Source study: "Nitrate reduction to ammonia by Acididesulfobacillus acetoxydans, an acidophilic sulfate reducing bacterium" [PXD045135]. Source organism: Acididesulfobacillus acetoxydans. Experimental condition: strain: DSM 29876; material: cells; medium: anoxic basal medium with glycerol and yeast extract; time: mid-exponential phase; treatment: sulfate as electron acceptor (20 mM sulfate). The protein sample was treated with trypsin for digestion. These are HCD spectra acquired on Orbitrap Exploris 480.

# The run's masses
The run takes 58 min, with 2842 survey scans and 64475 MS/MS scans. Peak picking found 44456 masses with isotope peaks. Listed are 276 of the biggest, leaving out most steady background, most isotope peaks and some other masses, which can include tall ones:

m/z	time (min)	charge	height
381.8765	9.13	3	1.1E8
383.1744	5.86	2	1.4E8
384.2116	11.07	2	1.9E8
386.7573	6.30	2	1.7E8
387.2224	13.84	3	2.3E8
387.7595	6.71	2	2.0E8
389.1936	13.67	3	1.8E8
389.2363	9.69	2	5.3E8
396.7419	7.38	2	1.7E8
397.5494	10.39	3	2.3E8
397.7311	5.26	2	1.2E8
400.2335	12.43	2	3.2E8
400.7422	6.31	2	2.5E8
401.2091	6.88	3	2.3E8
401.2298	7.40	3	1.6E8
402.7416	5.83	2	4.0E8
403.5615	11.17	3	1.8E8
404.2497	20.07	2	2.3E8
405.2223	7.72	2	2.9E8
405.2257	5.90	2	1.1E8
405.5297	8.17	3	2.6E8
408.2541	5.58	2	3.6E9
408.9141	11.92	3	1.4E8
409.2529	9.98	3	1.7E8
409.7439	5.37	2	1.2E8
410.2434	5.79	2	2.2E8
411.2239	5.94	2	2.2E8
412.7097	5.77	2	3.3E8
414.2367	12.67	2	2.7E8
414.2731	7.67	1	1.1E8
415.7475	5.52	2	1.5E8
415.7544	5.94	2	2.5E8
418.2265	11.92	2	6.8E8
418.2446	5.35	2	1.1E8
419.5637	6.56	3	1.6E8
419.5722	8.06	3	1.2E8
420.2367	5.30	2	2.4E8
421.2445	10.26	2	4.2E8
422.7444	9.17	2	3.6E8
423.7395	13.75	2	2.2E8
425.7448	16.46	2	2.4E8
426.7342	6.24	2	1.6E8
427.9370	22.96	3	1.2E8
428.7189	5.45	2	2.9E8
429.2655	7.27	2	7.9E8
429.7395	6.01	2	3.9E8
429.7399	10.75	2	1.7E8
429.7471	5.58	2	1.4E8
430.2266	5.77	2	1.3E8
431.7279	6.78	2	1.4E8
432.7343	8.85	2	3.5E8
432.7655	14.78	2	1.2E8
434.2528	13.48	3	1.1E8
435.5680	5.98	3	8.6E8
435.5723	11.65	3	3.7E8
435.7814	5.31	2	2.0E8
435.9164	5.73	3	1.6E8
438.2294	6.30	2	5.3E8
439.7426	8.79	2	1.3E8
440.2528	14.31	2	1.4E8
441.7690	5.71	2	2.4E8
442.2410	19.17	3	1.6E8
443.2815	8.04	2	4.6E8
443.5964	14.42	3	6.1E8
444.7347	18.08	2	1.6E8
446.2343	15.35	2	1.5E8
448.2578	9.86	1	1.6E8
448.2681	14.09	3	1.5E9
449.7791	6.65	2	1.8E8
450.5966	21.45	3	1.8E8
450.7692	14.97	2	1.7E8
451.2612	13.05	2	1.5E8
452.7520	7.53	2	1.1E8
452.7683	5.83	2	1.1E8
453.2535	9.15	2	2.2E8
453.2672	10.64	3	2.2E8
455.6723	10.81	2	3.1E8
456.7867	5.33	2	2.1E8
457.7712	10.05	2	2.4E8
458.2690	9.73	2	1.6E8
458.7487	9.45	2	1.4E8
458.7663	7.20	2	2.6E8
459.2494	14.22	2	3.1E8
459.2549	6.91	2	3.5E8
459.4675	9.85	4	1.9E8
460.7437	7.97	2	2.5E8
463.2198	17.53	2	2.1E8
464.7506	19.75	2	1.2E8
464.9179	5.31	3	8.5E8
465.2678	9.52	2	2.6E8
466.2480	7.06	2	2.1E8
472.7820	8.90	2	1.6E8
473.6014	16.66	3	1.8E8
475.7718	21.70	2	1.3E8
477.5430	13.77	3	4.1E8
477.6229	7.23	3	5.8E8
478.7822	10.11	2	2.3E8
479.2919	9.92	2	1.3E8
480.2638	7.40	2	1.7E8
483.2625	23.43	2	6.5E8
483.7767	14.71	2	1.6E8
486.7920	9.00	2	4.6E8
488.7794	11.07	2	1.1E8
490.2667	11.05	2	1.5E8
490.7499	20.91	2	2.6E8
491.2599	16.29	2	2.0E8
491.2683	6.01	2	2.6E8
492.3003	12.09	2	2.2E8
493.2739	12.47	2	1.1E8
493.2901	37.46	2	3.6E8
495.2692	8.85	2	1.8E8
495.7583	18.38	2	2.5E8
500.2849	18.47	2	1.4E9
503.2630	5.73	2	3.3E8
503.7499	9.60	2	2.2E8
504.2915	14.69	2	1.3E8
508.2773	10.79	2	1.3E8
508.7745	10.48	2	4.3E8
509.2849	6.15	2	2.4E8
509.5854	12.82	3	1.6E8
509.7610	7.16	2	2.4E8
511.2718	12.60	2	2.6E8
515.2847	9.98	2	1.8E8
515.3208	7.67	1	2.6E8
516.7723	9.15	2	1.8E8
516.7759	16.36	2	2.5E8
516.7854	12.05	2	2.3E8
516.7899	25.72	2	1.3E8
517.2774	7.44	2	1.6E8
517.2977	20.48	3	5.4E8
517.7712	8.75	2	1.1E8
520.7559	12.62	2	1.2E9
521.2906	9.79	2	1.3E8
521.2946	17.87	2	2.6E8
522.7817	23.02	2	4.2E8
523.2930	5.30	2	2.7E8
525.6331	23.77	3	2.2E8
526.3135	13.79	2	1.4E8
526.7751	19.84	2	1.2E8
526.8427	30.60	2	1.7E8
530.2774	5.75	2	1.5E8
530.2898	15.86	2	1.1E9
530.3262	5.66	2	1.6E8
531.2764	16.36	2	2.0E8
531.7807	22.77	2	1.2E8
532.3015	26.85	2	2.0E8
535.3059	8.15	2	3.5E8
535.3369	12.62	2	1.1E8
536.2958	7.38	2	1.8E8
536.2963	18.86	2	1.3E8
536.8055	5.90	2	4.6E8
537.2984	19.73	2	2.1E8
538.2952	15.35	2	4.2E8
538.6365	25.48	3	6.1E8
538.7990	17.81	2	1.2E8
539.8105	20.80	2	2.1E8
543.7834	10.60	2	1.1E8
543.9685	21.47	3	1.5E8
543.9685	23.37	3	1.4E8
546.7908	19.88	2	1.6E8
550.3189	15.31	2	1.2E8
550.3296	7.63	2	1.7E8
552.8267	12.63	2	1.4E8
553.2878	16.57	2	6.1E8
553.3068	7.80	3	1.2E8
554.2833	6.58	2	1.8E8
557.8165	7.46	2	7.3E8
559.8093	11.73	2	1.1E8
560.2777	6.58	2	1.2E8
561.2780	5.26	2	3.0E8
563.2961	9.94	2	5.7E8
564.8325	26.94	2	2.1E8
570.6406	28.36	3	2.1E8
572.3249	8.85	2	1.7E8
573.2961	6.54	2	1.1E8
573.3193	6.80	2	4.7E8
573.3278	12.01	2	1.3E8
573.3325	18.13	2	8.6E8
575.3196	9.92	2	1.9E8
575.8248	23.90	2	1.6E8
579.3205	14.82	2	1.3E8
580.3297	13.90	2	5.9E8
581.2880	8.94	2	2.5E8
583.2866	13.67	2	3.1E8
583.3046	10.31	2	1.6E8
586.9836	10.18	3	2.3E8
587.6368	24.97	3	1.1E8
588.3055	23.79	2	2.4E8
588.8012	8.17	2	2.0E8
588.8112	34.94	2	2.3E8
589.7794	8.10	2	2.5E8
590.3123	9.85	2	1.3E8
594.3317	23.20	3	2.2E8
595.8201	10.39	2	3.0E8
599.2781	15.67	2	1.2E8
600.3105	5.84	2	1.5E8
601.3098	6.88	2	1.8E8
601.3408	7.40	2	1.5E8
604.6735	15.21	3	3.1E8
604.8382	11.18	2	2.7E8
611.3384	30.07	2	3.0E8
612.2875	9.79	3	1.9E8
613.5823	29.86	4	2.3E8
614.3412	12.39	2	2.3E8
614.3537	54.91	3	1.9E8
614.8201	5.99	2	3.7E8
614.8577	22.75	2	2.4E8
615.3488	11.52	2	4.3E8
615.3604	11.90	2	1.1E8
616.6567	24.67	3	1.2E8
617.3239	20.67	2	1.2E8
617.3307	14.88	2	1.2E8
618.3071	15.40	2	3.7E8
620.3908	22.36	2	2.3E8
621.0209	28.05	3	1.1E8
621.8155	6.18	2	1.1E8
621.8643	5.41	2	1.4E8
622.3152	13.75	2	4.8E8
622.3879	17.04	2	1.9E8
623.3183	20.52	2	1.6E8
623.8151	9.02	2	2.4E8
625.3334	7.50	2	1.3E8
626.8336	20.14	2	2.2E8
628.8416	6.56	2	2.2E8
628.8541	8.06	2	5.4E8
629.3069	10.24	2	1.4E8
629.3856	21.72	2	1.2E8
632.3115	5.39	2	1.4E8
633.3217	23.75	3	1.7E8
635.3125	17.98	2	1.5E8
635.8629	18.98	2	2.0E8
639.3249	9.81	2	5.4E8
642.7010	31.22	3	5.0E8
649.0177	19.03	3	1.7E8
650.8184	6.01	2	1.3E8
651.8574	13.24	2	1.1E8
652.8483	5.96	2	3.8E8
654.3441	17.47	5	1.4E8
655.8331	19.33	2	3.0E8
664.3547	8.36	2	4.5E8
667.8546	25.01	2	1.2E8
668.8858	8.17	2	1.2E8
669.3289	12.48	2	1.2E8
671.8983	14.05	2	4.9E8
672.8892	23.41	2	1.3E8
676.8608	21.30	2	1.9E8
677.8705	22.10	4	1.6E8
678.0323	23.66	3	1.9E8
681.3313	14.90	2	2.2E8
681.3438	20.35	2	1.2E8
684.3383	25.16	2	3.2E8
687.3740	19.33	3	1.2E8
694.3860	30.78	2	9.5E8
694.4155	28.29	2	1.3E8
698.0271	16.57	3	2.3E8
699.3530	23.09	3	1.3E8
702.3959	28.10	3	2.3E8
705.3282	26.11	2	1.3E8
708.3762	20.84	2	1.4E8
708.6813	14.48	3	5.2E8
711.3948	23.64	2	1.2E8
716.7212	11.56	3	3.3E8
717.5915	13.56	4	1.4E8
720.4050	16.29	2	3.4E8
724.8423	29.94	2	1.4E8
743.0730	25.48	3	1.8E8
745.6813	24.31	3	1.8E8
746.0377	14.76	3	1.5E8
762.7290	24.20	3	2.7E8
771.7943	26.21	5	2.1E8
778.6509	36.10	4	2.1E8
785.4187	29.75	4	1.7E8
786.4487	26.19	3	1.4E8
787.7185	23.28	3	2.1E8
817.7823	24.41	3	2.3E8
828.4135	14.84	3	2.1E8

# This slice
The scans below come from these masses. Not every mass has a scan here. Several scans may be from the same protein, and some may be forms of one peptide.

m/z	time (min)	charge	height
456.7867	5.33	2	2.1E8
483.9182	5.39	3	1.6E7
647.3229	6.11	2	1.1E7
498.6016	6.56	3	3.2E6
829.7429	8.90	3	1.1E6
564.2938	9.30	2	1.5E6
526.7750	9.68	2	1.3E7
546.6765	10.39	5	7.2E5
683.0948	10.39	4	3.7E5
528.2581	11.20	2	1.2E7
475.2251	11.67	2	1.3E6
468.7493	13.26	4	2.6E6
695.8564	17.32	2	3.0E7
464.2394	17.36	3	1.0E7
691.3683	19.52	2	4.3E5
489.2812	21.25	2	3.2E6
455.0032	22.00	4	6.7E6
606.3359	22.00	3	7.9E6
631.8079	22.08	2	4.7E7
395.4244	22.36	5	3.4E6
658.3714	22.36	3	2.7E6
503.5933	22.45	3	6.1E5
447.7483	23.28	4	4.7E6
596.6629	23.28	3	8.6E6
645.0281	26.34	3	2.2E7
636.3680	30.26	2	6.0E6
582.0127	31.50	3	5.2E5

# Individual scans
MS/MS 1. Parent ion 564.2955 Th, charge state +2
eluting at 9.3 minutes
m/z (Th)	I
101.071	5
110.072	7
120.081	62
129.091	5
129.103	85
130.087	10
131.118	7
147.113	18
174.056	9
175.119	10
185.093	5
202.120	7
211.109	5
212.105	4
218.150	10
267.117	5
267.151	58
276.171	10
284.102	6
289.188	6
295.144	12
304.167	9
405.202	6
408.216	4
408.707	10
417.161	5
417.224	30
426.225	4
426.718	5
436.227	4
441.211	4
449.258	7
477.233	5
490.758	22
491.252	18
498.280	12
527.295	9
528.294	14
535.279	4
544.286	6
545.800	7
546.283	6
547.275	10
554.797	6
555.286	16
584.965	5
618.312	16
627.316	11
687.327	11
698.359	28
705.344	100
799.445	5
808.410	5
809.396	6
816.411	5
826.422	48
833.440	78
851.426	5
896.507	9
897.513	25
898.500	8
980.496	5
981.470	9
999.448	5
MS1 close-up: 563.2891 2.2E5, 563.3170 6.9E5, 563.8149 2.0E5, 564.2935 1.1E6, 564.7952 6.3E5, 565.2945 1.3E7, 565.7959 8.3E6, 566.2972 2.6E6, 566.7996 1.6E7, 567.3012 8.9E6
Fragment annotation: 147.11 is y1 +K | 218.15 is y2 +A | 289.19 is y3 +A | 547.28 is y5 +EE | 618.31 is y6 +A | 705.34 is y7 +S | 833.44 is y8 +K | 417.22 is y8++ | 490.76 is y9++ +F | 295.14 is b2 +FF | 981.47 is b9 | 129.10 is y1-H2O | 130.09 is y1-NH3 | 687.33 is y7-H2O | 816.41 is y8-NH3 | 408.22 is y8-H2O++ | 408.71 is y8-NH3++ | 267.15 is a2 | 555.29 is precursor-H2O++ | 276.17 is internal FK | 417.16 is internal SAEE | 120.08 is imm(F)
Rank 1: FFKSAEEAAK
Assignment confidence: firm
Close rivals: none

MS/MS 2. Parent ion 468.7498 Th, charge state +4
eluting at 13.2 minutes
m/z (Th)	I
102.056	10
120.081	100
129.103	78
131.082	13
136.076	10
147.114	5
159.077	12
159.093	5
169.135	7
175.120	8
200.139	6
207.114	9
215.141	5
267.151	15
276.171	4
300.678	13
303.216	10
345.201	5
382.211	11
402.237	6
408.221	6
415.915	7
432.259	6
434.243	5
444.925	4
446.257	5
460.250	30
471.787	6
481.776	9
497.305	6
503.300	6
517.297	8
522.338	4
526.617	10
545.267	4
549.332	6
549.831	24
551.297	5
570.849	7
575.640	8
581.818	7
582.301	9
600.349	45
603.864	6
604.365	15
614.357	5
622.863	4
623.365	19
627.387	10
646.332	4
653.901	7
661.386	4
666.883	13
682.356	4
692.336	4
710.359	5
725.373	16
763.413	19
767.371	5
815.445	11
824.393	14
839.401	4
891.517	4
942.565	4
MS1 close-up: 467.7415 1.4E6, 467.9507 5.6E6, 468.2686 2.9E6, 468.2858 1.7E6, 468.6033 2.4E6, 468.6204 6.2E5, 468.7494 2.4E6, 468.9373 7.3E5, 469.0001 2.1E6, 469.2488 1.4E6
Fragment annotation: 175.12 is y1 +R | 303.22 is y2 +K | 432.26 is y3 +E | 503.30 is y4 +A | 600.35 is y5 +P | 300.68 is y5++ | 763.41 is y6 +Y | 382.21 is y6++ | 891.52 is y7 +K | 446.26 is y7++ | 481.78 is y8++ +A | 517.30 is y9++ +A | 345.20 is y9+++ | 581.82 is y10++ +E | 646.33 is y11++ +E | 725.37 is y13++ +SA | 526.62 is y14+++ +K | 575.64 is y15+++ +F | 710.36 is b6 | 839.40 is b7 +E | 692.34 is b6-H2O | 267.15 is a2 | 682.36 is a6 | 131.08 is internal SA-CO | 159.08 is internal SA | 200.14 is internal AK | 276.17 is internal FK | 434.24 is internal FKSA | 102.06 is imm(E) | 120.08 is imm(F) | 136.08 is imm(Y)
Rank 1: FFKSAEEAAKYPAEKR
Assignment confidence: firm
Close rivals: none

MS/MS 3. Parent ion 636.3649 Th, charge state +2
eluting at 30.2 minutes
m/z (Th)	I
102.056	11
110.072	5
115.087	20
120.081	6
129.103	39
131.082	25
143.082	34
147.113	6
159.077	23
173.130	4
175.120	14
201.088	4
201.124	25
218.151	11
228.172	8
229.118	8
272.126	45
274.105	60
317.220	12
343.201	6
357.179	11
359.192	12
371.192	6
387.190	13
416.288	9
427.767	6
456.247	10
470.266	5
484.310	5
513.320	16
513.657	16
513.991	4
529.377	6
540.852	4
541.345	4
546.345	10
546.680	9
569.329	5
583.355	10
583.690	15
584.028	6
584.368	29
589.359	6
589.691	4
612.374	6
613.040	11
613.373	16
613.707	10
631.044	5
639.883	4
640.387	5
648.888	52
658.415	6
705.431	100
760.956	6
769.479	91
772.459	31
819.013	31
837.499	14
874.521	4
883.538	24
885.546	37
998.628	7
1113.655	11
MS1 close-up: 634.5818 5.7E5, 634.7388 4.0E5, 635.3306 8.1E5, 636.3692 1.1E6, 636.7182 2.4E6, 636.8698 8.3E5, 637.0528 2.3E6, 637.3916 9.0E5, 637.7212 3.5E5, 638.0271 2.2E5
Fragment annotation: 147.11 is y1 +K | 218.15 is y2 +A | 317.22 is y3 +V | 416.29 is y4 +V | 529.38 is y5 +I | 658.42 is y6 +E | 772.46 is y7 +N | 885.55 is y8 +L | 998.63 is y9 +I | 1113.66 is y10 +D | 159.08 is b2 +SA | 274.11 is b3 +D | 387.19 is b4 +I | 129.10 is y1-H2O | 201.12 is y2-NH3 | 131.08 is a2 | 359.19 is a4 | 357.18 is internal LNE | 456.25 is internal DILN | 470.27 is internal ILNE | 102.06 is imm(E)
Rank 1: SADILNEIVVAK
Assignment confidence: firm
Close rivals: none

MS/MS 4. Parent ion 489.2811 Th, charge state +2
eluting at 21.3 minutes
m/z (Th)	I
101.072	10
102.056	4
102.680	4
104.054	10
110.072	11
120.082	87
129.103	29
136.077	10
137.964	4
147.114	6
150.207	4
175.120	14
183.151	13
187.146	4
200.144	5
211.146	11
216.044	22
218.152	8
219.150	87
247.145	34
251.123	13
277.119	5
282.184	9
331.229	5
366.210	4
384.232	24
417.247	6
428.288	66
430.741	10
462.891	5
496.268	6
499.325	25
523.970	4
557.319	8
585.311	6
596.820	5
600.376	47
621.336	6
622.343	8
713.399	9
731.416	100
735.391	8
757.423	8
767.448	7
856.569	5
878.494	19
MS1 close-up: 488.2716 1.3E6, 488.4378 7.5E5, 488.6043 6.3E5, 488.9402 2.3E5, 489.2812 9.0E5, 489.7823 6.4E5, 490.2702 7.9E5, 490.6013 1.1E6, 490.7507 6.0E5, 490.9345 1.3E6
Fragment annotation: 147.11 is y1 +K | 218.15 is y2 +A | 428.29 is y4 +PL | 499.33 is y5 +A | 600.38 is y6 +T | 731.42 is y7 +M | 366.21 is y7++ | 878.49 is y8 +F | 247.15 is b2 +VF | 129.10 is y1-H2O | 713.40 is y7-H2O | 430.74 is y8-H2O++ | 219.15 is a2 | 183.15 is internal PL-CO | 211.15 is internal PL | 282.18 is internal APL | 104.05 is imm(M) | 120.08 is imm(F)
Rank 1: VFMTAPLAK
Assignment confidence: firm
Close rivals: none

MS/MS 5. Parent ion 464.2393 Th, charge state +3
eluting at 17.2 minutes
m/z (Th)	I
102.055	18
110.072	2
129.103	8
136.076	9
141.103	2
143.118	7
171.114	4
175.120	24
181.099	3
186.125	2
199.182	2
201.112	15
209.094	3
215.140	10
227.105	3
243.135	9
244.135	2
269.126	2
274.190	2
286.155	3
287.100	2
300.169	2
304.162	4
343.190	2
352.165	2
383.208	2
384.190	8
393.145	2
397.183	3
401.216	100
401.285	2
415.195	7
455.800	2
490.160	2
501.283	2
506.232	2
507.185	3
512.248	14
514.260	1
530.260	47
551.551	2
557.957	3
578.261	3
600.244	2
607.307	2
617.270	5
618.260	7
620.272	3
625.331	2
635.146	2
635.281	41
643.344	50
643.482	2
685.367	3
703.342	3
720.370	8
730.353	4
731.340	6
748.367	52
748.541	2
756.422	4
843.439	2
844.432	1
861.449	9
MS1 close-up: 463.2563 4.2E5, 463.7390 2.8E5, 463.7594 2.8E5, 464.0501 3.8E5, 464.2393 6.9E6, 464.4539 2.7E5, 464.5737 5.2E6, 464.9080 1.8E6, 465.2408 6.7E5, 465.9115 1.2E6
Fragment annotation: 175.12 is y1 +R | 304.16 is y2 +E | 401.22 is y3 +P | 201.11 is y3++ | 530.26 is y4 +E | 643.34 is y5 +L | 756.42 is y6 +L | 300.17 is b3 +KNG | 415.20 is b4 +D | 578.26 is b5 +Y | 635.28 is b6 +G | 748.37 is b7 +L | 861.45 is b8 +L | 286.16 is y2-H2O | 383.21 is y3-H2O | 384.19 is y3-NH3 | 512.25 is y4-H2O | 625.33 is y5-H2O | 397.18 is b4-H2O | 617.27 is b6-H2O | 618.26 is b6-NH3 | 730.35 is b7-H2O | 731.34 is b7-NH3 | 843.44 is b8-H2O | 844.43 is b8-NH3 | 720.37 is a7 | 143.12 is internal GL-CO | 171.11 is internal GL | 209.09 is internal EP-H2O | 215.14 is internal LE-CO | 227.11 is internal EP | 243.14 is internal LE | 287.10 is internal NGD | 393.15 is internal GDYG | 102.06 is imm(E) | 136.08 is imm(Y)
Rank 1: KNGDYGLLEPER
Assignment confidence: firm
Close rivals: none

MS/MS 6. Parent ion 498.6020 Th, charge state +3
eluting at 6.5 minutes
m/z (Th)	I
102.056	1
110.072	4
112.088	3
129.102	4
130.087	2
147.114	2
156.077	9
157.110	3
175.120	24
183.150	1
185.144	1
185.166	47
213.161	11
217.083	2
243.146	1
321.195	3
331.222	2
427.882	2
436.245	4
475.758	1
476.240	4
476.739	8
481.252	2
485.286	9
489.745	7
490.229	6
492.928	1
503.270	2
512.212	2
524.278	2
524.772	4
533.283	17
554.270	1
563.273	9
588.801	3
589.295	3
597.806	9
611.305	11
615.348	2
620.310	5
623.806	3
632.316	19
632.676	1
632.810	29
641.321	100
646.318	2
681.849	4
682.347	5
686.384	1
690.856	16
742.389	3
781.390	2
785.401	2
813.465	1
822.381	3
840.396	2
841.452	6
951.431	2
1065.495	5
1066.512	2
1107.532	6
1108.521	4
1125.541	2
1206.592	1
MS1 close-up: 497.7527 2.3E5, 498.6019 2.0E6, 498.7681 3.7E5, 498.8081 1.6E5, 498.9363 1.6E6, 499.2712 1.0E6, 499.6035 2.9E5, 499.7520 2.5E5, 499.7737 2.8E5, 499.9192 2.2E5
Fragment annotation: 175.12 is y1 +R | 331.22 is y2 +R | 533.28 is y9++ | 597.81 is y10++ +E | 641.32 is y11++ +S | 427.88 is y11+++ | 690.86 is y12++ +V | 213.16 is b2 +LV | 157.11 is y1-H2O | 524.28 is y9-H2O++ | 524.77 is y9-NH3++ | 588.80 is y10-H2O++ | 589.30 is y10-NH3++ | 632.32 is y11-H2O++ | 632.81 is y11-NH3++ | 681.85 is y12-H2O++ | 682.35 is y12-NH3++ | 185.17 is a2 | 492.93 is precursor-NH3+++ | 217.08 is internal SE | 102.06 is imm(E) | 112.09 is imm(R-NH3)
Rank 1: LVSEGSAAYRERR
Assignment confidence: firm
Close rivals: none

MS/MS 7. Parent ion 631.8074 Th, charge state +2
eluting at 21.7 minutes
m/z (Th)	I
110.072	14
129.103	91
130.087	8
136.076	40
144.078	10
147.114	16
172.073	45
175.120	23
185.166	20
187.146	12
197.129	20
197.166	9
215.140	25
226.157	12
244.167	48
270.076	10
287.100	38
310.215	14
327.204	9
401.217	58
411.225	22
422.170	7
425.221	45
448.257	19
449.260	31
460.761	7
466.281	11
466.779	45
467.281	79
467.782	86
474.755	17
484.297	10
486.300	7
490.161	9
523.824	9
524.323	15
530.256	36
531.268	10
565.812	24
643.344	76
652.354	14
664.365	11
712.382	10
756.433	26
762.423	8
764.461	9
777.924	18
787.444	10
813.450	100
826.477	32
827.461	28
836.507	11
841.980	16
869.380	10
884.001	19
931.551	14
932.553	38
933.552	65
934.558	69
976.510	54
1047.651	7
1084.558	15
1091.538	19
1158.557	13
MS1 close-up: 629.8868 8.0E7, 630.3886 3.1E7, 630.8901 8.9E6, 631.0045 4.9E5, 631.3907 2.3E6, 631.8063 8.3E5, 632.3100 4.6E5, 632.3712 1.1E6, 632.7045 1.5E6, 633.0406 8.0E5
Relative to scan 5, the neutral mass is about 128.10 Da lighter. Recurring here: scan 5's y1, y3, y4, y5 and y6. Shifted by that mass: scan 5's b3 to 172.07 (b2 here), b4 to 287.10 (b3 here).
Fragment annotation: 175.12 is y1 +R | 401.22 is y3 +PE | 530.26 is y4 +E | 643.34 is y5 +L | 756.43 is y6 +L | 813.45 is y7 +G | 976.51 is y8 +Y | 1091.54 is y9 +D | 172.07 is b2 +NG | 287.10 is b3 +D | 270.08 is b3-NH3 | 490.16 is b5-NH3 | 144.08 is a2 | 136.08 is imm(Y)
Rank 1: NGDYGLLEPER
Assignment confidence: firm
Close rivals: none

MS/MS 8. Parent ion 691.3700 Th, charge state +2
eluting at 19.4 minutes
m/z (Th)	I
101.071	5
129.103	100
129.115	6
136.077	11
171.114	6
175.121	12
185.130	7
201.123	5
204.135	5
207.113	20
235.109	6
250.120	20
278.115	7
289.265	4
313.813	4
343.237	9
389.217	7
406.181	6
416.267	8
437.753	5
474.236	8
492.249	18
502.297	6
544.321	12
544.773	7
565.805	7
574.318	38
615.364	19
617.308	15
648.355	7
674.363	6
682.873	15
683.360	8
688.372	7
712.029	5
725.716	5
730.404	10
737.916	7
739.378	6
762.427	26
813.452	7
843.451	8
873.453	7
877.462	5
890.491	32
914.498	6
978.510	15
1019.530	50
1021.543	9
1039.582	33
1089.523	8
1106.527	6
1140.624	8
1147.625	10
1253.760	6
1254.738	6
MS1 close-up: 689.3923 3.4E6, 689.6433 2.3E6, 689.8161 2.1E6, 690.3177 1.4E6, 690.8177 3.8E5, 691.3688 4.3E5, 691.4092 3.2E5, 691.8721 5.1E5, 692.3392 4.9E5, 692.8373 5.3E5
Fragment annotation: 175.12 is y1 +R | 416.27 is y4 +AVA | 544.32 is y5 +Q | 615.36 is y6 +A | 762.43 is y7 +F | 890.49 is y8 +Q | 1019.53 is y9 +E | 1147.63 is y10 +K | 574.32 is y10++ | 235.11 is b2 +SF | 492.25 is b4 +KE | 873.45 is y8-NH3 | 565.81 is y10-NH3++ | 474.24 is b4-H2O | 207.11 is a2 | 101.07 is imm(Q) | 129.12 is imm(R)
Rank 1: SFKEQFAQAVAR
Assignment confidence: firm
Close rivals: none

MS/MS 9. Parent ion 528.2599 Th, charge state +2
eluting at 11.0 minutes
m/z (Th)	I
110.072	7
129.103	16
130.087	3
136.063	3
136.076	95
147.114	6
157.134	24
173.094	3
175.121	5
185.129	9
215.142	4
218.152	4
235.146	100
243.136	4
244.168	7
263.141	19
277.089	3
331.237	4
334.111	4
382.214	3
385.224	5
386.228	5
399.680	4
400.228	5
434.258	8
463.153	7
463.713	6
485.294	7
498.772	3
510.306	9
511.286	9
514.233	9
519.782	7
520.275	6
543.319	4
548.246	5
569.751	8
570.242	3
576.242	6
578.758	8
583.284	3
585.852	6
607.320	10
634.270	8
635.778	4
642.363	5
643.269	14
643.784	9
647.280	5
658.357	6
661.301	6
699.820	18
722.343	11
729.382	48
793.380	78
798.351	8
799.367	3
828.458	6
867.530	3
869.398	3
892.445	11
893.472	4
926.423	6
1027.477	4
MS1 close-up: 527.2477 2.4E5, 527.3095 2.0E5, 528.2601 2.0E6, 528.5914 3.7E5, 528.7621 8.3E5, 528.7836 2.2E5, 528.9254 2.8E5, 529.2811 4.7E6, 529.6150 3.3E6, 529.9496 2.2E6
Fragment annotation: 147.11 is y1 +K | 218.15 is y2 +A | 331.24 is y3 +L | 607.32 is y5 +M[Oxidation]E | 722.34 is y6 +D | 793.38 is y7 +A | 892.45 is y8 +V | 263.14 is b2 +YV | 129.10 is y1-H2O | 130.09 is y1-NH3 | 543.32 is y5-CH4SO | 729.38 is y7-CH4SO | 828.46 is y8-CH4SO | 235.15 is a2 | 157.13 is internal LA-CO | 185.13 is internal LA | 215.14 is internal EL-CO | 243.14 is internal EL | 277.09 is internal M[Oxidation]E | 334.11 is internal ADM[Oxidation] | 463.15 is internal ADM[Oxidation]E | 136.08 is imm(Y)
Rank 1: YVADM[Oxidation]ELAK
Assignment confidence: firm
Close rivals: none

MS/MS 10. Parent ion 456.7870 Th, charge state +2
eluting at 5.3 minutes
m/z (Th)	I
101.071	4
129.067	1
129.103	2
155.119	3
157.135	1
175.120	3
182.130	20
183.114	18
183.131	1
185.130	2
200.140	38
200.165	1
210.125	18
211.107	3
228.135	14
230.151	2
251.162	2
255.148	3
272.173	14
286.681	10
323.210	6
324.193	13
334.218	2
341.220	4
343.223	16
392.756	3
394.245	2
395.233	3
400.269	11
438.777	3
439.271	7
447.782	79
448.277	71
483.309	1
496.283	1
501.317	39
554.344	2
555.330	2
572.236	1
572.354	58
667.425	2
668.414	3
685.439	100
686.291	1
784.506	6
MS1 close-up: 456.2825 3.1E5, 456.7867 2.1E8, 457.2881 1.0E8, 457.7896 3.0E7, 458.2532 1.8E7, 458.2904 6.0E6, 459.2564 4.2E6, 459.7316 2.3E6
Fragment annotation: 175.12 is y1 +R | 272.17 is y2 +P | 400.27 is y3 +K | 501.32 is y4 +T | 251.16 is y4++ | 572.35 is y5 +A | 286.68 is y5++ | 685.44 is y6 +L | 343.22 is y6++ | 784.51 is y7 +V | 392.76 is y7++ | 228.14 is b2 +QV | 341.22 is b3 +L | 255.15 is y2-NH3 | 483.31 is y4-H2O | 554.34 is y5-H2O | 555.33 is y5-NH3 | 667.43 is y6-H2O | 668.41 is y6-NH3 | 334.22 is y6-H2O++ | 210.13 is b2-H2O | 211.11 is b2-NH3 | 323.21 is b3-H2O | 324.19 is b3-NH3 | 394.25 is b4-H2O | 395.23 is b4-NH3 | 496.28 is b5-NH3 | 101.07 is a1 | 200.14 is a2 | 447.78 is precursor-H2O++ | 448.28 is precursor-NH3++ | 157.14 is internal LA-CO | 185.13 is internal LA | 230.15 is internal TK
Rank 1: QVLATKPR
Assignment confidence: firm
Close rivals: none

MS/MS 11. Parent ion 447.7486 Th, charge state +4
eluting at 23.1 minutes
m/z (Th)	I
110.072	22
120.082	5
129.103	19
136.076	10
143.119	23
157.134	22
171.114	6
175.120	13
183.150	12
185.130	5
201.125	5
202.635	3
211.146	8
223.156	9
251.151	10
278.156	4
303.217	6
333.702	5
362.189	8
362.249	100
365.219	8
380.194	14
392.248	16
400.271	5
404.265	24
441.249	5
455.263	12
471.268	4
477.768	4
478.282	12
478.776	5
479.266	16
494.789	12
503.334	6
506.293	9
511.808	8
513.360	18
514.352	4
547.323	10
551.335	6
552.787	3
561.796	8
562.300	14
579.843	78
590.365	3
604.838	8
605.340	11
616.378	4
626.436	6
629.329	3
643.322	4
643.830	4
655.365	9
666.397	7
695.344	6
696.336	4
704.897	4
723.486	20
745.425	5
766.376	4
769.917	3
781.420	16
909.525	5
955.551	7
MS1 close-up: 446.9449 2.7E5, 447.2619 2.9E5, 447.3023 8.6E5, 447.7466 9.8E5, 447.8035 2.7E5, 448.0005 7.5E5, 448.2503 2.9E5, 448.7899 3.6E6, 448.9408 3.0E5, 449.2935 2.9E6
Fragment annotation: 175.12 is y1 +R | 303.22 is y2 +K | 404.27 is y3 +T | 202.64 is y3++ | 503.33 is y4 +V | 666.40 is y5 +Y | 333.70 is y5++ | 781.42 is y6 +D | 909.53 is y7 +K | 455.26 is y7++ | 511.81 is y8++ +L | 547.32 is y9++ +A | 365.22 is y9+++ | 604.84 is y10++ +D | 655.37 is y11++ +T | 704.90 is y12++ +V | 251.15 is b2 +HI | 380.19 is b3 +E | 479.27 is b4 +V | 695.34 is b6 +TD | 766.38 is b7 +A | 561.80 is b10++ +LKD | 643.32 is b11++ +Y | 362.19 is b3-H2O | 562.30 is b5-H2O | 552.79 is b10-H2O++ | 223.16 is a2 | 110.07 is imm(H) | 136.08 is imm(Y) | 605.34 is y10++ 13C
Rank 1: HIEVTDALKDYVTKR
Assignment confidence: firm
Close rivals: none

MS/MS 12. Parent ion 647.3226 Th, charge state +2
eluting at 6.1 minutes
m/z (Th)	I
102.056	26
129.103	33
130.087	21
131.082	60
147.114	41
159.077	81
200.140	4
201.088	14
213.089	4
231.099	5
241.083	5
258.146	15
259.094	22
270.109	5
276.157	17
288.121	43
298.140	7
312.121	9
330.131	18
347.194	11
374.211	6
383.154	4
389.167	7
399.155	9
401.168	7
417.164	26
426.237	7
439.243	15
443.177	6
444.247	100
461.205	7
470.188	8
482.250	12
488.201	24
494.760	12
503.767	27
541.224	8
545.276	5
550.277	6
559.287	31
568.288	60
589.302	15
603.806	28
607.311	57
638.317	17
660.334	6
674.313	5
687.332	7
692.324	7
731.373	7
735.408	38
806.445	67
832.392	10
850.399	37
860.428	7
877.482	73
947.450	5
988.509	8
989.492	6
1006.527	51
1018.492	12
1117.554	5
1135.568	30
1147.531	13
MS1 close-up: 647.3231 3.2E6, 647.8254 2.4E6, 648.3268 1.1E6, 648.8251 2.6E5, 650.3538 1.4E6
Fragment annotation: 147.11 is y1 +K | 276.16 is y2 +E | 347.19 is y3 +A | 444.25 is y4 +P | 607.31 is y5 +Y | 735.41 is y6 +K | 806.45 is y7 +A | 877.48 is y8 +A | 439.24 is y8++ | 1006.53 is y9 +E | 503.77 is y9++ | 1135.57 is y10 +E | 568.29 is y10++ | 603.81 is y11++ +A | 159.08 is b2 +SA | 288.12 is b3 +E | 417.16 is b4 +E | 488.20 is b5 +A | 687.33 is b7 +AK | 850.40 is b8 +Y | 947.45 is b9 +P | 1018.49 is b10 +A | 1147.53 is b11 +E | 129.10 is y1-H2O | 130.09 is y1-NH3 | 258.15 is y2-H2O | 426.24 is y4-H2O | 589.30 is y5-H2O | 988.51 is y9-H2O | 989.49 is y9-NH3 | 494.76 is y9-H2O++ | 1117.55 is y10-H2O | 559.29 is y10-H2O++ | 270.11 is b3-H2O | 399.16 is b4-H2O | 470.19 is b5-H2O | 541.22 is b6-H2O | 832.39 is b8-H2O | 131.08 is a2 | 389.17 is a4 | 638.32 is precursor-H2O++ | 200.14 is internal AK | 201.09 is internal AE | 231.10 is internal EE-CO | 241.08 is internal EE-H2O | 259.09 is internal EE | 298.14 is internal PAE | 312.12 is internal AEE-H2O | 330.13 is internal AEE | 401.17 is internal AEEA | 461.21 is internal YPAE | 102.06 is imm(E)
Rank 1: SAEEAAKYPAEK
Assignment confidence: firm
Close rivals: none

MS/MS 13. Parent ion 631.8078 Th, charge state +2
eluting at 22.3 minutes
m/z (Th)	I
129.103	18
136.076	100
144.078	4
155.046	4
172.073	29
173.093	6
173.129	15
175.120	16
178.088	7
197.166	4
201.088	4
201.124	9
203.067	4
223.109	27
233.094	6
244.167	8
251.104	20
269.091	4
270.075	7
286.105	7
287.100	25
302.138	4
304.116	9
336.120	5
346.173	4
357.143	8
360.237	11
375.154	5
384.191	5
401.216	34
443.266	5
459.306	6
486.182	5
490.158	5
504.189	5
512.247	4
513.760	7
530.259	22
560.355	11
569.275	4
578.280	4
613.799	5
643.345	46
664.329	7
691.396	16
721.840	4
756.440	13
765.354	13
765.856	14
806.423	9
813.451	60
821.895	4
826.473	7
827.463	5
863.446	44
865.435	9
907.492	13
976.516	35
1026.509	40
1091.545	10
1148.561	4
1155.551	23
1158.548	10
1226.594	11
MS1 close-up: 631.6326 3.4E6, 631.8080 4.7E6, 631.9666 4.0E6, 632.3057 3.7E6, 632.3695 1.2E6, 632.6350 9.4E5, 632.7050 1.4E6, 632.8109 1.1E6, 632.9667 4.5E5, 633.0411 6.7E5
The same precursor as scan 7. The peaks in common include that scan's b3, y1, y3, y4, y5, y7, y8 and y9.
Fragment annotation: 175.12 is y1 +R | 401.22 is y3 +PE | 530.26 is y4 +E | 643.35 is y5 +L | 813.45 is y7 +GL | 976.52 is y8 +Y | 1091.55 is y9 +D | 1148.56 is y10 +G | 172.07 is b2 +NG | 287.10 is b3 +D | 384.19 is y3-NH3 | 512.25 is y4-H2O | 155.05 is b2-NH3 | 269.09 is b3-H2O | 270.08 is b3-NH3 | 490.16 is b5-NH3 | 144.08 is a2 | 336.12 is internal GDY | 136.08 is imm(Y)
Rank 1: NGDYGLLEPER
Assignment confidence: firm
Close rivals: none
Likely also present: YSISDTAEYGDMTVGKR, 3+, precursor 631.63. Ions: 251.10 is b2 | 360.24 is y3 | 459.31 is y4 | 560.36 is y5 | 691.40 is y6 | 806.42 is y7 | 863.45 is y8 | 1026.51 is y9 | 1155.55 is y10 | 1226.59 is y11

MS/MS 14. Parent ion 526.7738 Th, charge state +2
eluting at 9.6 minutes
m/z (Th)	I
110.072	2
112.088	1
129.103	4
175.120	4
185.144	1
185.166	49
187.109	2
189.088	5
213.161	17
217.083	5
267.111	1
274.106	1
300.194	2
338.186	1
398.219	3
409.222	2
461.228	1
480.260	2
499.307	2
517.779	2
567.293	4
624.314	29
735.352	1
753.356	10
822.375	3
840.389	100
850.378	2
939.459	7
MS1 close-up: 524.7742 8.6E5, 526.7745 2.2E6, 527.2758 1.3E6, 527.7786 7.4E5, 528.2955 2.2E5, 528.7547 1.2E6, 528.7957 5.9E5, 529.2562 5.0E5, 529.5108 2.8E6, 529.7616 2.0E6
Fragment annotation: 175.12 is y1 +R | 338.19 is y2 +Y | 409.22 is y3 +A | 480.26 is y4 +A | 567.29 is y5 +S | 624.31 is y6 +G | 753.36 is y7 +E | 840.39 is y8 +S | 939.46 is y9 +V | 213.16 is b2 +LV | 300.19 is b3 +S | 735.35 is y7-H2O | 822.38 is y8-H2O | 461.23 is y9-H2O++ | 185.17 is a2 | 187.11 is internal VS | 189.09 is internal SE-CO | 217.08 is internal SE | 274.11 is internal SEG | 112.09 is imm(R-NH3)
Rank 1: LVSEGSAAYR
Assignment confidence: firm
Close rivals: none

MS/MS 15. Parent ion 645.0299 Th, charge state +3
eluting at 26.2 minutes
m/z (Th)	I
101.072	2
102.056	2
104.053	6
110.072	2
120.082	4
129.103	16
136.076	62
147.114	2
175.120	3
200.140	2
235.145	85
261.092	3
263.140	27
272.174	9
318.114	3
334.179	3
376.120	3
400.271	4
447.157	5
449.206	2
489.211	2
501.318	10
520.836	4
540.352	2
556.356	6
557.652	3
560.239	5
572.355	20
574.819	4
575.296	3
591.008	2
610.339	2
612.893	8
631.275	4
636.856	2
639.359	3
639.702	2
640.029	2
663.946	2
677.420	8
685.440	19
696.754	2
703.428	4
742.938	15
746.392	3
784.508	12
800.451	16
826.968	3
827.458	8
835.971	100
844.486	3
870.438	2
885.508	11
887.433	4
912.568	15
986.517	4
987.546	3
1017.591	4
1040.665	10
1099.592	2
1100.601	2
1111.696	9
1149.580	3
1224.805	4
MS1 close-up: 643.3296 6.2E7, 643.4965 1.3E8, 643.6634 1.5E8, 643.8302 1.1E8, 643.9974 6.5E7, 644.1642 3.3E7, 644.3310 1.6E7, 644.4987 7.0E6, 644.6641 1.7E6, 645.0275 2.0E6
Relative to scan 10, this peptide measures about 1020.51 Da heavier. Shared peaks include that scan's y1, y2, y3, y4, y5, y6 and y7.
Fragment annotation: 175.12 is y1 +R | 272.17 is y2 +P | 400.27 is y3 +K | 501.32 is y4 +T | 572.36 is y5 +A | 685.44 is y6 +L | 784.51 is y7 +V | 912.57 is y8 +Q | 1040.67 is y9 +K | 520.84 is y9++ | 1111.70 is y10 +A | 556.36 is y10++ | 612.89 is y11++ +L | 677.42 is y12++ +E | 742.94 is y13++ +M | 800.45 is y14++ +D | 835.97 is y15++ +A | 557.65 is y15+++ | 885.51 is y16++ +V | 263.14 is b2 +YV | 334.18 is b3 +A | 449.21 is b4 +D | 1149.58 is b10 | 826.97 is y15-H2O++ | 827.46 is y15-NH3++ | 235.15 is a2 | 639.36 is precursor-NH3+++ | 200.14 is internal AK | 261.09 is internal ME | 318.11 is internal ADM | 376.12 is internal DME | 447.16 is internal ADME | 101.07 is imm(Q) | 102.06 is imm(E) | 104.05 is imm(M) | 136.08 is imm(Y)
Rank 1: YVADMELAKQVLATKPR
Assignment confidence: firm
Close rivals: none

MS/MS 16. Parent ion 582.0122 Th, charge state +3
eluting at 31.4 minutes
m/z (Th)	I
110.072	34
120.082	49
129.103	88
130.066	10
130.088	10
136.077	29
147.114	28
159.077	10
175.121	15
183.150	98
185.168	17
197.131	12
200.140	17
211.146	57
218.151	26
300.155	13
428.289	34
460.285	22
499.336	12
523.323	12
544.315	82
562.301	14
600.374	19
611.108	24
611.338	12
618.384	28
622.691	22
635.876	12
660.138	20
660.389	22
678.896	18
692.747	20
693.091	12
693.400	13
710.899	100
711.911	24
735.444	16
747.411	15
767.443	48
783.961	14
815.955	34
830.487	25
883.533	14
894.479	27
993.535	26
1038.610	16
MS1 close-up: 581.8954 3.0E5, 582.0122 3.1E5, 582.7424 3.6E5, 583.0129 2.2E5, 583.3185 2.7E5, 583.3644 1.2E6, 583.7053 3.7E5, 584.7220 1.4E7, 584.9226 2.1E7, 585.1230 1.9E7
Compared with scan 4, this peptide measures about 766.47 Da heavier. The peaks in common include scan 4's y1, y2, y4 and y6.
Fragment annotation: 147.11 is y1 +K | 218.15 is y2 +A | 428.29 is y4 +PL | 600.37 is y6 +TA | 747.41 is y7 +M[Oxidation] | 894.48 is y8 +F | 993.54 is y9 +V | 710.90 is y13++ | 767.44 is y14++ +L | 544.32 is y15+++ +P | 211.15 is b2 +LP | 129.10 is y1-H2O | 130.09 is y1-NH3 | 200.14 is y2-H2O | 735.44 is y14-CH4SO++ | 183.15 is a2 | 300.16 is internal LGE | 120.08 is imm(F)
Rank 1: LPLGELKVFM[Oxidation]TAPLAK
Assignment confidence: firm
Close rivals: none

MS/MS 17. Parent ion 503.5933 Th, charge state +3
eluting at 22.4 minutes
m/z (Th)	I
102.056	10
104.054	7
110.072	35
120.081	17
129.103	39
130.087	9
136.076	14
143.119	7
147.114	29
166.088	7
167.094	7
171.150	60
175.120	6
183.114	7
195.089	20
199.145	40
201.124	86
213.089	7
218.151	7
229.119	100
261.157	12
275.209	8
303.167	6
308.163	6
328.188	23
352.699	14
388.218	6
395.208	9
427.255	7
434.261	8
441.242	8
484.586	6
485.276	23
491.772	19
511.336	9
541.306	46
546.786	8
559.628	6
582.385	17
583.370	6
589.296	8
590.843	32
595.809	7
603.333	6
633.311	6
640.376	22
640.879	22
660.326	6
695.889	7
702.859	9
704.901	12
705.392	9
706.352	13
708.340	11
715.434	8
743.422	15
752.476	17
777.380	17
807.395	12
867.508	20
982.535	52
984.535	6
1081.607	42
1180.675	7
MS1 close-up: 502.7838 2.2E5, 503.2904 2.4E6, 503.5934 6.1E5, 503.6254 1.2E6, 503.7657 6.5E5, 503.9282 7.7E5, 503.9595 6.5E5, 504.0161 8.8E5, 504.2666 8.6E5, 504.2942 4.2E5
Fragment annotation: 147.11 is y1 +K | 218.15 is y2 +A | 706.35 is y6 | 777.38 is y7 +A | 484.59 is y12+++ | 195.09 is b2 +GH | 633.31 is b5 +FKY | 129.10 is y1-H2O | 130.09 is y1-NH3 | 201.12 is y2-NH3 | 167.09 is a2 | 102.06 is imm(E) | 104.05 is imm(M) | 110.07 is imm(H) | 120.08 is imm(F) | 136.08 is imm(Y)
Rank 1: GHFKYVADMELAK
Assignment confidence: firm
Close rivals: none
Likely also present: VEVVVDDGIAHVKK, 3+, precursor 503.29. Ions: 229.12 is b2 | 275.21 is y2 | 328.19 is b3 | 427.26 is b4 | 511.34 is y4 | 867.51 is y8 | 982.54 is y9 | 1081.61 is y10 | 1180.68 is y11

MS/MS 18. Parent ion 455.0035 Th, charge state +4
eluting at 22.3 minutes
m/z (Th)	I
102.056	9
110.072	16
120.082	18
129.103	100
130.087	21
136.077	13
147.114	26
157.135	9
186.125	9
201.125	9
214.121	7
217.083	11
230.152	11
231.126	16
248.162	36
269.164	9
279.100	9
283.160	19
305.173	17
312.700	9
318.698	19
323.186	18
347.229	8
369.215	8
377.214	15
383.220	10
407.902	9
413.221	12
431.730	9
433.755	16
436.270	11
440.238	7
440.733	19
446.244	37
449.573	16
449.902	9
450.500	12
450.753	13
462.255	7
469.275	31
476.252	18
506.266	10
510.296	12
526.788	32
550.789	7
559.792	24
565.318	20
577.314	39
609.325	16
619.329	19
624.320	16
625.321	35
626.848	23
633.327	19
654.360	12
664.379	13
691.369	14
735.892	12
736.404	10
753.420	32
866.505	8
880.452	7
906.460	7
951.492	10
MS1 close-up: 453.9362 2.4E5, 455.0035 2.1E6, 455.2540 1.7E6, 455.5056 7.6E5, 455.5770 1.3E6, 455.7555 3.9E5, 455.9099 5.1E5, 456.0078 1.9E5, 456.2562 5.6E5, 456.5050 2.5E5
Fragment annotation: 147.11 is y1 +K | 248.16 is y2 +T | 347.23 is y3 +V | 510.30 is y4 +Y | 625.32 is y5 +D | 753.42 is y6 +K | 377.21 is y6++ | 866.51 is y7 +L | 433.76 is y7++ | 469.28 is y8++ +A | 526.79 is y9++ +D | 577.31 is y10++ +T | 626.85 is y11++ +V | 691.37 is y12++ +E | 186.13 is b2 +GK | 323.19 is b3 +H | 436.27 is b4 +I | 565.32 is b5 +E | 283.16 is b5++ | 664.38 is b6 +V | 383.22 is b7++ +T | 880.45 is b8 +D | 440.73 is b8++ | 951.49 is b9 +A | 476.25 is b9++ | 654.36 is b12++ +LKD | 735.89 is b13++ +Y | 129.10 is y1-H2O | 130.09 is y1-NH3 | 230.15 is y2-H2O | 305.17 is b3-H2O | 431.73 is b8-H2O++ | 450.50 is precursor-H2O++++ | 201.13 is internal VT | 217.08 is internal TD | 279.10 is internal DY | 506.27 is internal KDYV | 102.06 is imm(E) | 110.07 is imm(H) | 136.08 is imm(Y) | 450.75 is precursor-H2O++++ 13C
Rank 1: GKHIEVTDALKDYVTK
Assignment confidence: firm
Close rivals: none

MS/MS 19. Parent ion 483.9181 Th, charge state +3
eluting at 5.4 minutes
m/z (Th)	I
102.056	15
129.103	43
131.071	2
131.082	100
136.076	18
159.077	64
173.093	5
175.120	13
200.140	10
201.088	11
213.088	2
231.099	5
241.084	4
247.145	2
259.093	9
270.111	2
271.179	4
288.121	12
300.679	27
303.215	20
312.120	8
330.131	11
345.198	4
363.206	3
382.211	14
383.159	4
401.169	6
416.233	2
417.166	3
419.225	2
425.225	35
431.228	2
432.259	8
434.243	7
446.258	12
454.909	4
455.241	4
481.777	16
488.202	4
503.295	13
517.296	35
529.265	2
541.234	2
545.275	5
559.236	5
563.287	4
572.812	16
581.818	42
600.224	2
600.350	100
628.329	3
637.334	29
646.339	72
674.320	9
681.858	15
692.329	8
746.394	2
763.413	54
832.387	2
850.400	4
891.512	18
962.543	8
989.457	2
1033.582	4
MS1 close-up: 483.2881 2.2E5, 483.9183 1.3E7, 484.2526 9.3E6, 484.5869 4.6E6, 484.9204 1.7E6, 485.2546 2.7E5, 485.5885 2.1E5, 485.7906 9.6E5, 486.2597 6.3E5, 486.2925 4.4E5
Against scan 12, this peptide measures about 156.10 Da heavier. Recurring here: scan 12's b2, b3, b4, b5 and b8. Moved by the same mass: scan 12's y1 to 303.22 (y2 here), y2 to 432.26 (y3 here), y3 to 503.30 (y4 here), y4 to 600.35 (y5 here), y5 to 763.41 (y6 here).
Fragment annotation: 175.12 is y1 +R | 303.22 is y2 +K | 432.26 is y3 +E | 503.30 is y4 +A | 600.35 is y5 +P | 300.68 is y5++ | 763.41 is y6 +Y | 382.21 is y6++ | 891.51 is y7 +K | 446.26 is y7++ | 962.54 is y8 +A | 481.78 is y8++ | 1033.58 is y9 +A | 517.30 is y9++ | 581.82 is y10++ +E | 646.34 is y11++ +E | 431.23 is y11+++ | 681.86 is y12++ +A | 454.91 is y12+++ | 159.08 is b2 +SA | 288.12 is b3 +E | 417.17 is b4 +E | 488.20 is b5 +A | 559.24 is b6 +A | 850.40 is b8 +KY | 746.39 is y6-NH3 | 572.81 is y10-H2O++ | 637.33 is y11-H2O++ | 270.11 is b3-H2O | 832.39 is b8-H2O | 131.08 is a2 | 173.09 is internal AE-CO | 200.14 is internal AK | 201.09 is internal AE | 231.10 is internal EE-CO | 241.08 is internal EE-H2O | 259.09 is internal EE | 271.18 is internal AAK | 312.12 is internal AEE-H2O | 330.13 is internal AEE | 363.21 is internal AKY | 401.17 is internal AEEA | 434.24 is internal AAKY | 102.06 is imm(E) | 136.08 is imm(Y) | 455.24 is y12+++ 13C
Rank 1: SAEEAAKYPAEKR
Assignment confidence: firm
Close rivals: none

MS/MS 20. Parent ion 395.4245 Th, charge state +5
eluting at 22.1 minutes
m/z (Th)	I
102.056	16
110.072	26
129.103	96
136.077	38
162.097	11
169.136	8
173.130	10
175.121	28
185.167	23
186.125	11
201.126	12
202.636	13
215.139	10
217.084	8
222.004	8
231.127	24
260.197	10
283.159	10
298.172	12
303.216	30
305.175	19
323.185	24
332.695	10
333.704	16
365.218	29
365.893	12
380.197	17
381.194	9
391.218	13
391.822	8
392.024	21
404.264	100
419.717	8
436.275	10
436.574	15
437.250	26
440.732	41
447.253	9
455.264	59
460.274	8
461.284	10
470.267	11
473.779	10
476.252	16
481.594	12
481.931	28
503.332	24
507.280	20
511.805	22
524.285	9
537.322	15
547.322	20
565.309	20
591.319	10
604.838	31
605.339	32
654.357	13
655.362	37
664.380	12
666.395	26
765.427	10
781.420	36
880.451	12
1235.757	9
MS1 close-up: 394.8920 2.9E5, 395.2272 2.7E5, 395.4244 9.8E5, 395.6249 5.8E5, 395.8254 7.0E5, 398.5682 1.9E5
Relative to scan 18, this peptide measures about 156.10 Da heavier. Shared peaks include scan 18's b4, b5, b5++, b6, b8, b8++, b9++ and b12++. Moved by the same mass: scan 18's y1 to 303.22 (y2 here), y2 to 404.26 (y3 here), y3 to 503.33 (y4 here), y4 to 666.40 (y5 here), y5 to 781.42 (y6 here).
Fragment annotation: 175.12 is y1 +R | 303.22 is y2 +K | 404.26 is y3 +T | 202.64 is y3++ | 503.33 is y4 +V | 666.40 is y5 +Y | 333.70 is y5++ | 781.42 is y6 +D | 391.22 is y6++ | 455.26 is y7++ +K | 511.81 is y8++ +L | 547.32 is y9++ +A | 365.22 is y9+++ | 604.84 is y10++ +D | 655.36 is y11++ +T | 437.25 is y11+++ | 470.27 is y12+++ +V | 186.13 is b2 +GK | 323.19 is b3 +H | 162.10 is b3++ | 436.28 is b4 +I | 565.31 is b5 +E | 283.16 is b5++ | 664.38 is b6 +V | 332.70 is b6++ | 765.43 is b7 +T | 880.45 is b8 +D | 440.73 is b8++ | 476.25 is b9++ +A | 654.36 is b12++ +LKD | 436.57 is b12+++ | 305.18 is b3-H2O | 524.29 is b10-NH3++ | 537.32 is a5 | 391.82 is precursor-H2O^5 | 392.02 is precursor-NH3^5 | 173.13 is internal VT-CO | 201.13 is internal VT | 217.08 is internal TD | 380.20 is internal HIE | 102.06 is imm(E) | 110.07 is imm(H) | 136.08 is imm(Y) | 605.34 is y10++ 13C
Rank 1: GKHIEVTDALKDYVTKR
Assignment confidence: firm
Close rivals: none

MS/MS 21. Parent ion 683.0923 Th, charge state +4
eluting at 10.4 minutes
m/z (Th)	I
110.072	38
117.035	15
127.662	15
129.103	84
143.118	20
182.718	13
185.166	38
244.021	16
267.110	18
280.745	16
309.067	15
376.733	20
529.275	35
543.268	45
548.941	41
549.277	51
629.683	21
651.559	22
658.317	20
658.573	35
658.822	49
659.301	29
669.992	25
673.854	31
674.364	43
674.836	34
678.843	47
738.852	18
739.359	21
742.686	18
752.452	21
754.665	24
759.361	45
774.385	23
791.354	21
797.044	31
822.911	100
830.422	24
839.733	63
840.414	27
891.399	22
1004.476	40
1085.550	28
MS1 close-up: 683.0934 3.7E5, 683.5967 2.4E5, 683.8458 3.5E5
Fragment annotation: 752.45 is y6 | 376.73 is y6++ | 738.85 is y12++ | 774.39 is y13++ +A | 822.91 is y14++ +P | 548.94 is y14+++ | 1004.48 is y17++ +PEH | 669.99 is y17+++ | 797.04 is y20+++ +DHE | 839.73 is y21+++ +K | 1085.55 is b9 | 543.27 is b9++ | 129.10 is y1-H2O | 185.17 is a2 | 678.84 is precursor-NH3++++ | 267.11 is internal HE | 110.07 is imm(H) | 549.28 is y14+++ 13C | 739.36 is y12++ 13C
Rank 1: VLKDHEPEHPAAEEEHEHVVRNK
Assignment confidence: good
Close rivals: none

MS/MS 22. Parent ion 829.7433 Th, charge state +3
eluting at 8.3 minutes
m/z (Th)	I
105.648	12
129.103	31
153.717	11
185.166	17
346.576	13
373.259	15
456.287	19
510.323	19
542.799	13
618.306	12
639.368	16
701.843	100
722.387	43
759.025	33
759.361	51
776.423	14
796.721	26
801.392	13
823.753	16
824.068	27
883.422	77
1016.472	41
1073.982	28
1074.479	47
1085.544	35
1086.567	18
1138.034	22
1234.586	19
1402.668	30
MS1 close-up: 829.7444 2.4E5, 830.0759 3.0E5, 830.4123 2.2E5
Relative to scan 21, this peptide measures about 242.13 Da lighter. Shared peaks include scan 21's b9. Shifted by that mass, divided by the ion's charge: that scan's y6 to 510.32 (y4 here), y14++ to 701.84 (y12++ here), y17++ to 883.42 (y15++ here), y21+++ to 759.03 (y19+++ here).
Fragment annotation: 373.26 is y3 +VVR | 510.32 is y4 +H | 639.37 is y5 +E | 776.42 is y6 +H | 1234.59 is y10 | 1402.67 is y12 +PA | 701.84 is y12++ | 883.42 is y15++ +PEH | 1016.47 is y17++ +HE | 1073.98 is y18++ +D | 1138.03 is y19++ +K | 759.03 is y19+++ | 796.72 is y20+++ +L | 456.29 is b4 | 722.39 is b6 +HE | 1085.54 is b9 +PEH | 618.31 is b11-H2O++ | 185.17 is a2 | 823.75 is precursor-H2O+++ | 824.07 is precursor-NH3+++ | 759.36 is y19+++ 13C | 1074.48 is y18++ 13C
Rank 1: VLKDHEPEHPAAEEEHEHVVR
Assignment confidence: firm
Close rivals: none

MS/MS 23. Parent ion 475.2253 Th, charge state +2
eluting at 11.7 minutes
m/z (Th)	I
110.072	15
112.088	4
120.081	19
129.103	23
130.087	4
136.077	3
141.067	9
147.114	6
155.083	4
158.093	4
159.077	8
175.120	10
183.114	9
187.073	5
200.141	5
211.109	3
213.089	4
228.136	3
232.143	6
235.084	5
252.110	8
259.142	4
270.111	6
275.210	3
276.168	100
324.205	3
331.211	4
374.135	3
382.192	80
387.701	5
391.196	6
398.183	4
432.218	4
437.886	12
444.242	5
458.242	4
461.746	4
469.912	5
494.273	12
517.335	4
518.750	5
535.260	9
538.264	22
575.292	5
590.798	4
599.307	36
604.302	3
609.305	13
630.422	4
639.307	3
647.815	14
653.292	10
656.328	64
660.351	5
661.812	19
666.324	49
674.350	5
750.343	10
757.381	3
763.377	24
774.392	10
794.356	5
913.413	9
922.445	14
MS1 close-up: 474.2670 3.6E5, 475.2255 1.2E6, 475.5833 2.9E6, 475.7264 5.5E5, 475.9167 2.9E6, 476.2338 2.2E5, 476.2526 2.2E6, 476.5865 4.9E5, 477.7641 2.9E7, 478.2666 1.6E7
Fragment annotation: 175.12 is y1 +R | 232.14 is y2 +G | 331.21 is y3 +V | 494.27 is y4 +Y | 609.31 is y5 +D | 666.32 is y6 +G | 763.38 is y7 +P | 382.19 is y7++ | 187.07 is b2 +AD | 158.09 is y1-NH3 | 159.08 is a2 | 270.11 is internal DPG | 112.09 is imm(R-NH3) | 136.08 is imm(Y)
Rank 1: ADPGDYVGR
Assignment confidence: firm
Close rivals: none
Likely also present: LNKRYPDFDTR, 3+, precursor 475.58. Ions: 228.14 is b2 | 276.17 is y2 | 391.20 is y3 | 538.26 is y4 | 653.29 is y5 | 750.34 is y6 | 913.41 is y7

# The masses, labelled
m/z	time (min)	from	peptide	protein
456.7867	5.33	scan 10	QVLATKPR	Uncharacterized ArCR, COG2043 (A0A8S0Y2D8)
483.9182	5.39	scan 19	SAEEAAKYPAEKR	Uncharacterized ArCR, COG2043 (A0A8S0Y2D8)
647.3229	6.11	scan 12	SAEEAAKYPAEK	Uncharacterized ArCR, COG2043 (A0A8S0Y2D8)
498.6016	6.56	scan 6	LVSEGSAAYRERR	trpC
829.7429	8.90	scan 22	VLKDHEPEHPAAEEEHEHVVR	hpf
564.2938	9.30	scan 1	FFKSAEEAAK	Uncharacterized ArCR, COG2043 (A0A8S0Y2D8)
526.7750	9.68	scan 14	LVSEGSAAYR	trpC
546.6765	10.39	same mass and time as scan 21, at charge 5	VLKDHEPEHPAAEEEHEHVVRNK	hpf
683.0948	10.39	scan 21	VLKDHEPEHPAAEEEHEHVVRNK	hpf
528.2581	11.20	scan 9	YVADM[Oxidation]ELAK	Uncharacterized ArCR, COG2043 (A0A8S0Y2D8)
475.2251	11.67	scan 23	ADPGDYVGR	trpC
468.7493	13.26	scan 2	FFKSAEEAAKYPAEKR	Uncharacterized ArCR, COG2043 (A0A8S0Y2D8)
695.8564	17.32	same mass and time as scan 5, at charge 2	KNGDYGLLEPER	hpf
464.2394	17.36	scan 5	KNGDYGLLEPER	hpf
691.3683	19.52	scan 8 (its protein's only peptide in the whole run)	SFKEQFAQAVAR	Small integral membrane protein (DUF2273) (A0A8S0W3Z9) (rests on one peptide)
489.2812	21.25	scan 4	VFMTAPLAK	Uncharacterized ArCR, COG2043 (A0A8S0Y2D8)
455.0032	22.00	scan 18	GKHIEVTDALKDYVTK	hpf
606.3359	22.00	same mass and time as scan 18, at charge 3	GKHIEVTDALKDYVTK	hpf
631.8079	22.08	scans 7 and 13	NGDYGLLEPER	hpf
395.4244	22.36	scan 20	GKHIEVTDALKDYVTKR	hpf
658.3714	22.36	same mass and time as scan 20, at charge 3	GKHIEVTDALKDYVTKR	hpf
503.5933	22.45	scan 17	GHFKYVADMELAK	Uncharacterized ArCR, COG2043 (A0A8S0Y2D8)
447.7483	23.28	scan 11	HIEVTDALKDYVTKR	hpf
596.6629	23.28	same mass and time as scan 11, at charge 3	HIEVTDALKDYVTKR	hpf
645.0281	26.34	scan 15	YVADMELAKQVLATKPR	Uncharacterized ArCR, COG2043 (A0A8S0Y2D8)
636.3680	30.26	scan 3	SADILNEIVVAK	trpC
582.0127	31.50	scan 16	LPLGELKVFM[Oxidation]TAPLAK	Uncharacterized ArCR, COG2043 (A0A8S0Y2D8)

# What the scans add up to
- Scans 1, 2, 4, 9, 10, 12, 15, 16, 17 and 19: 10 peptides of Uncharacterized ArCR, COG2043 (DEACI_1328, A0A8S0Y2D8). These scans cover residues 32-47 and 96-132 of its 261 residues.
- Scans 3, 6, 14 and 23: 4 peptides of Indole-3-glycerol phosphate synthase (trpC, A0A8S0WGQ3). These scans cover residues 2-13 and 247-268 of its 268 residues.
- Scans 5, 7, 11, 13, 18, 20, 21 and 22: 7 peptides of Ribosome hibernation promoting factor (hpf, A0A8S0XUT2). These scans cover residues 7-23, 100-122 and 163-174 of its 174 residues.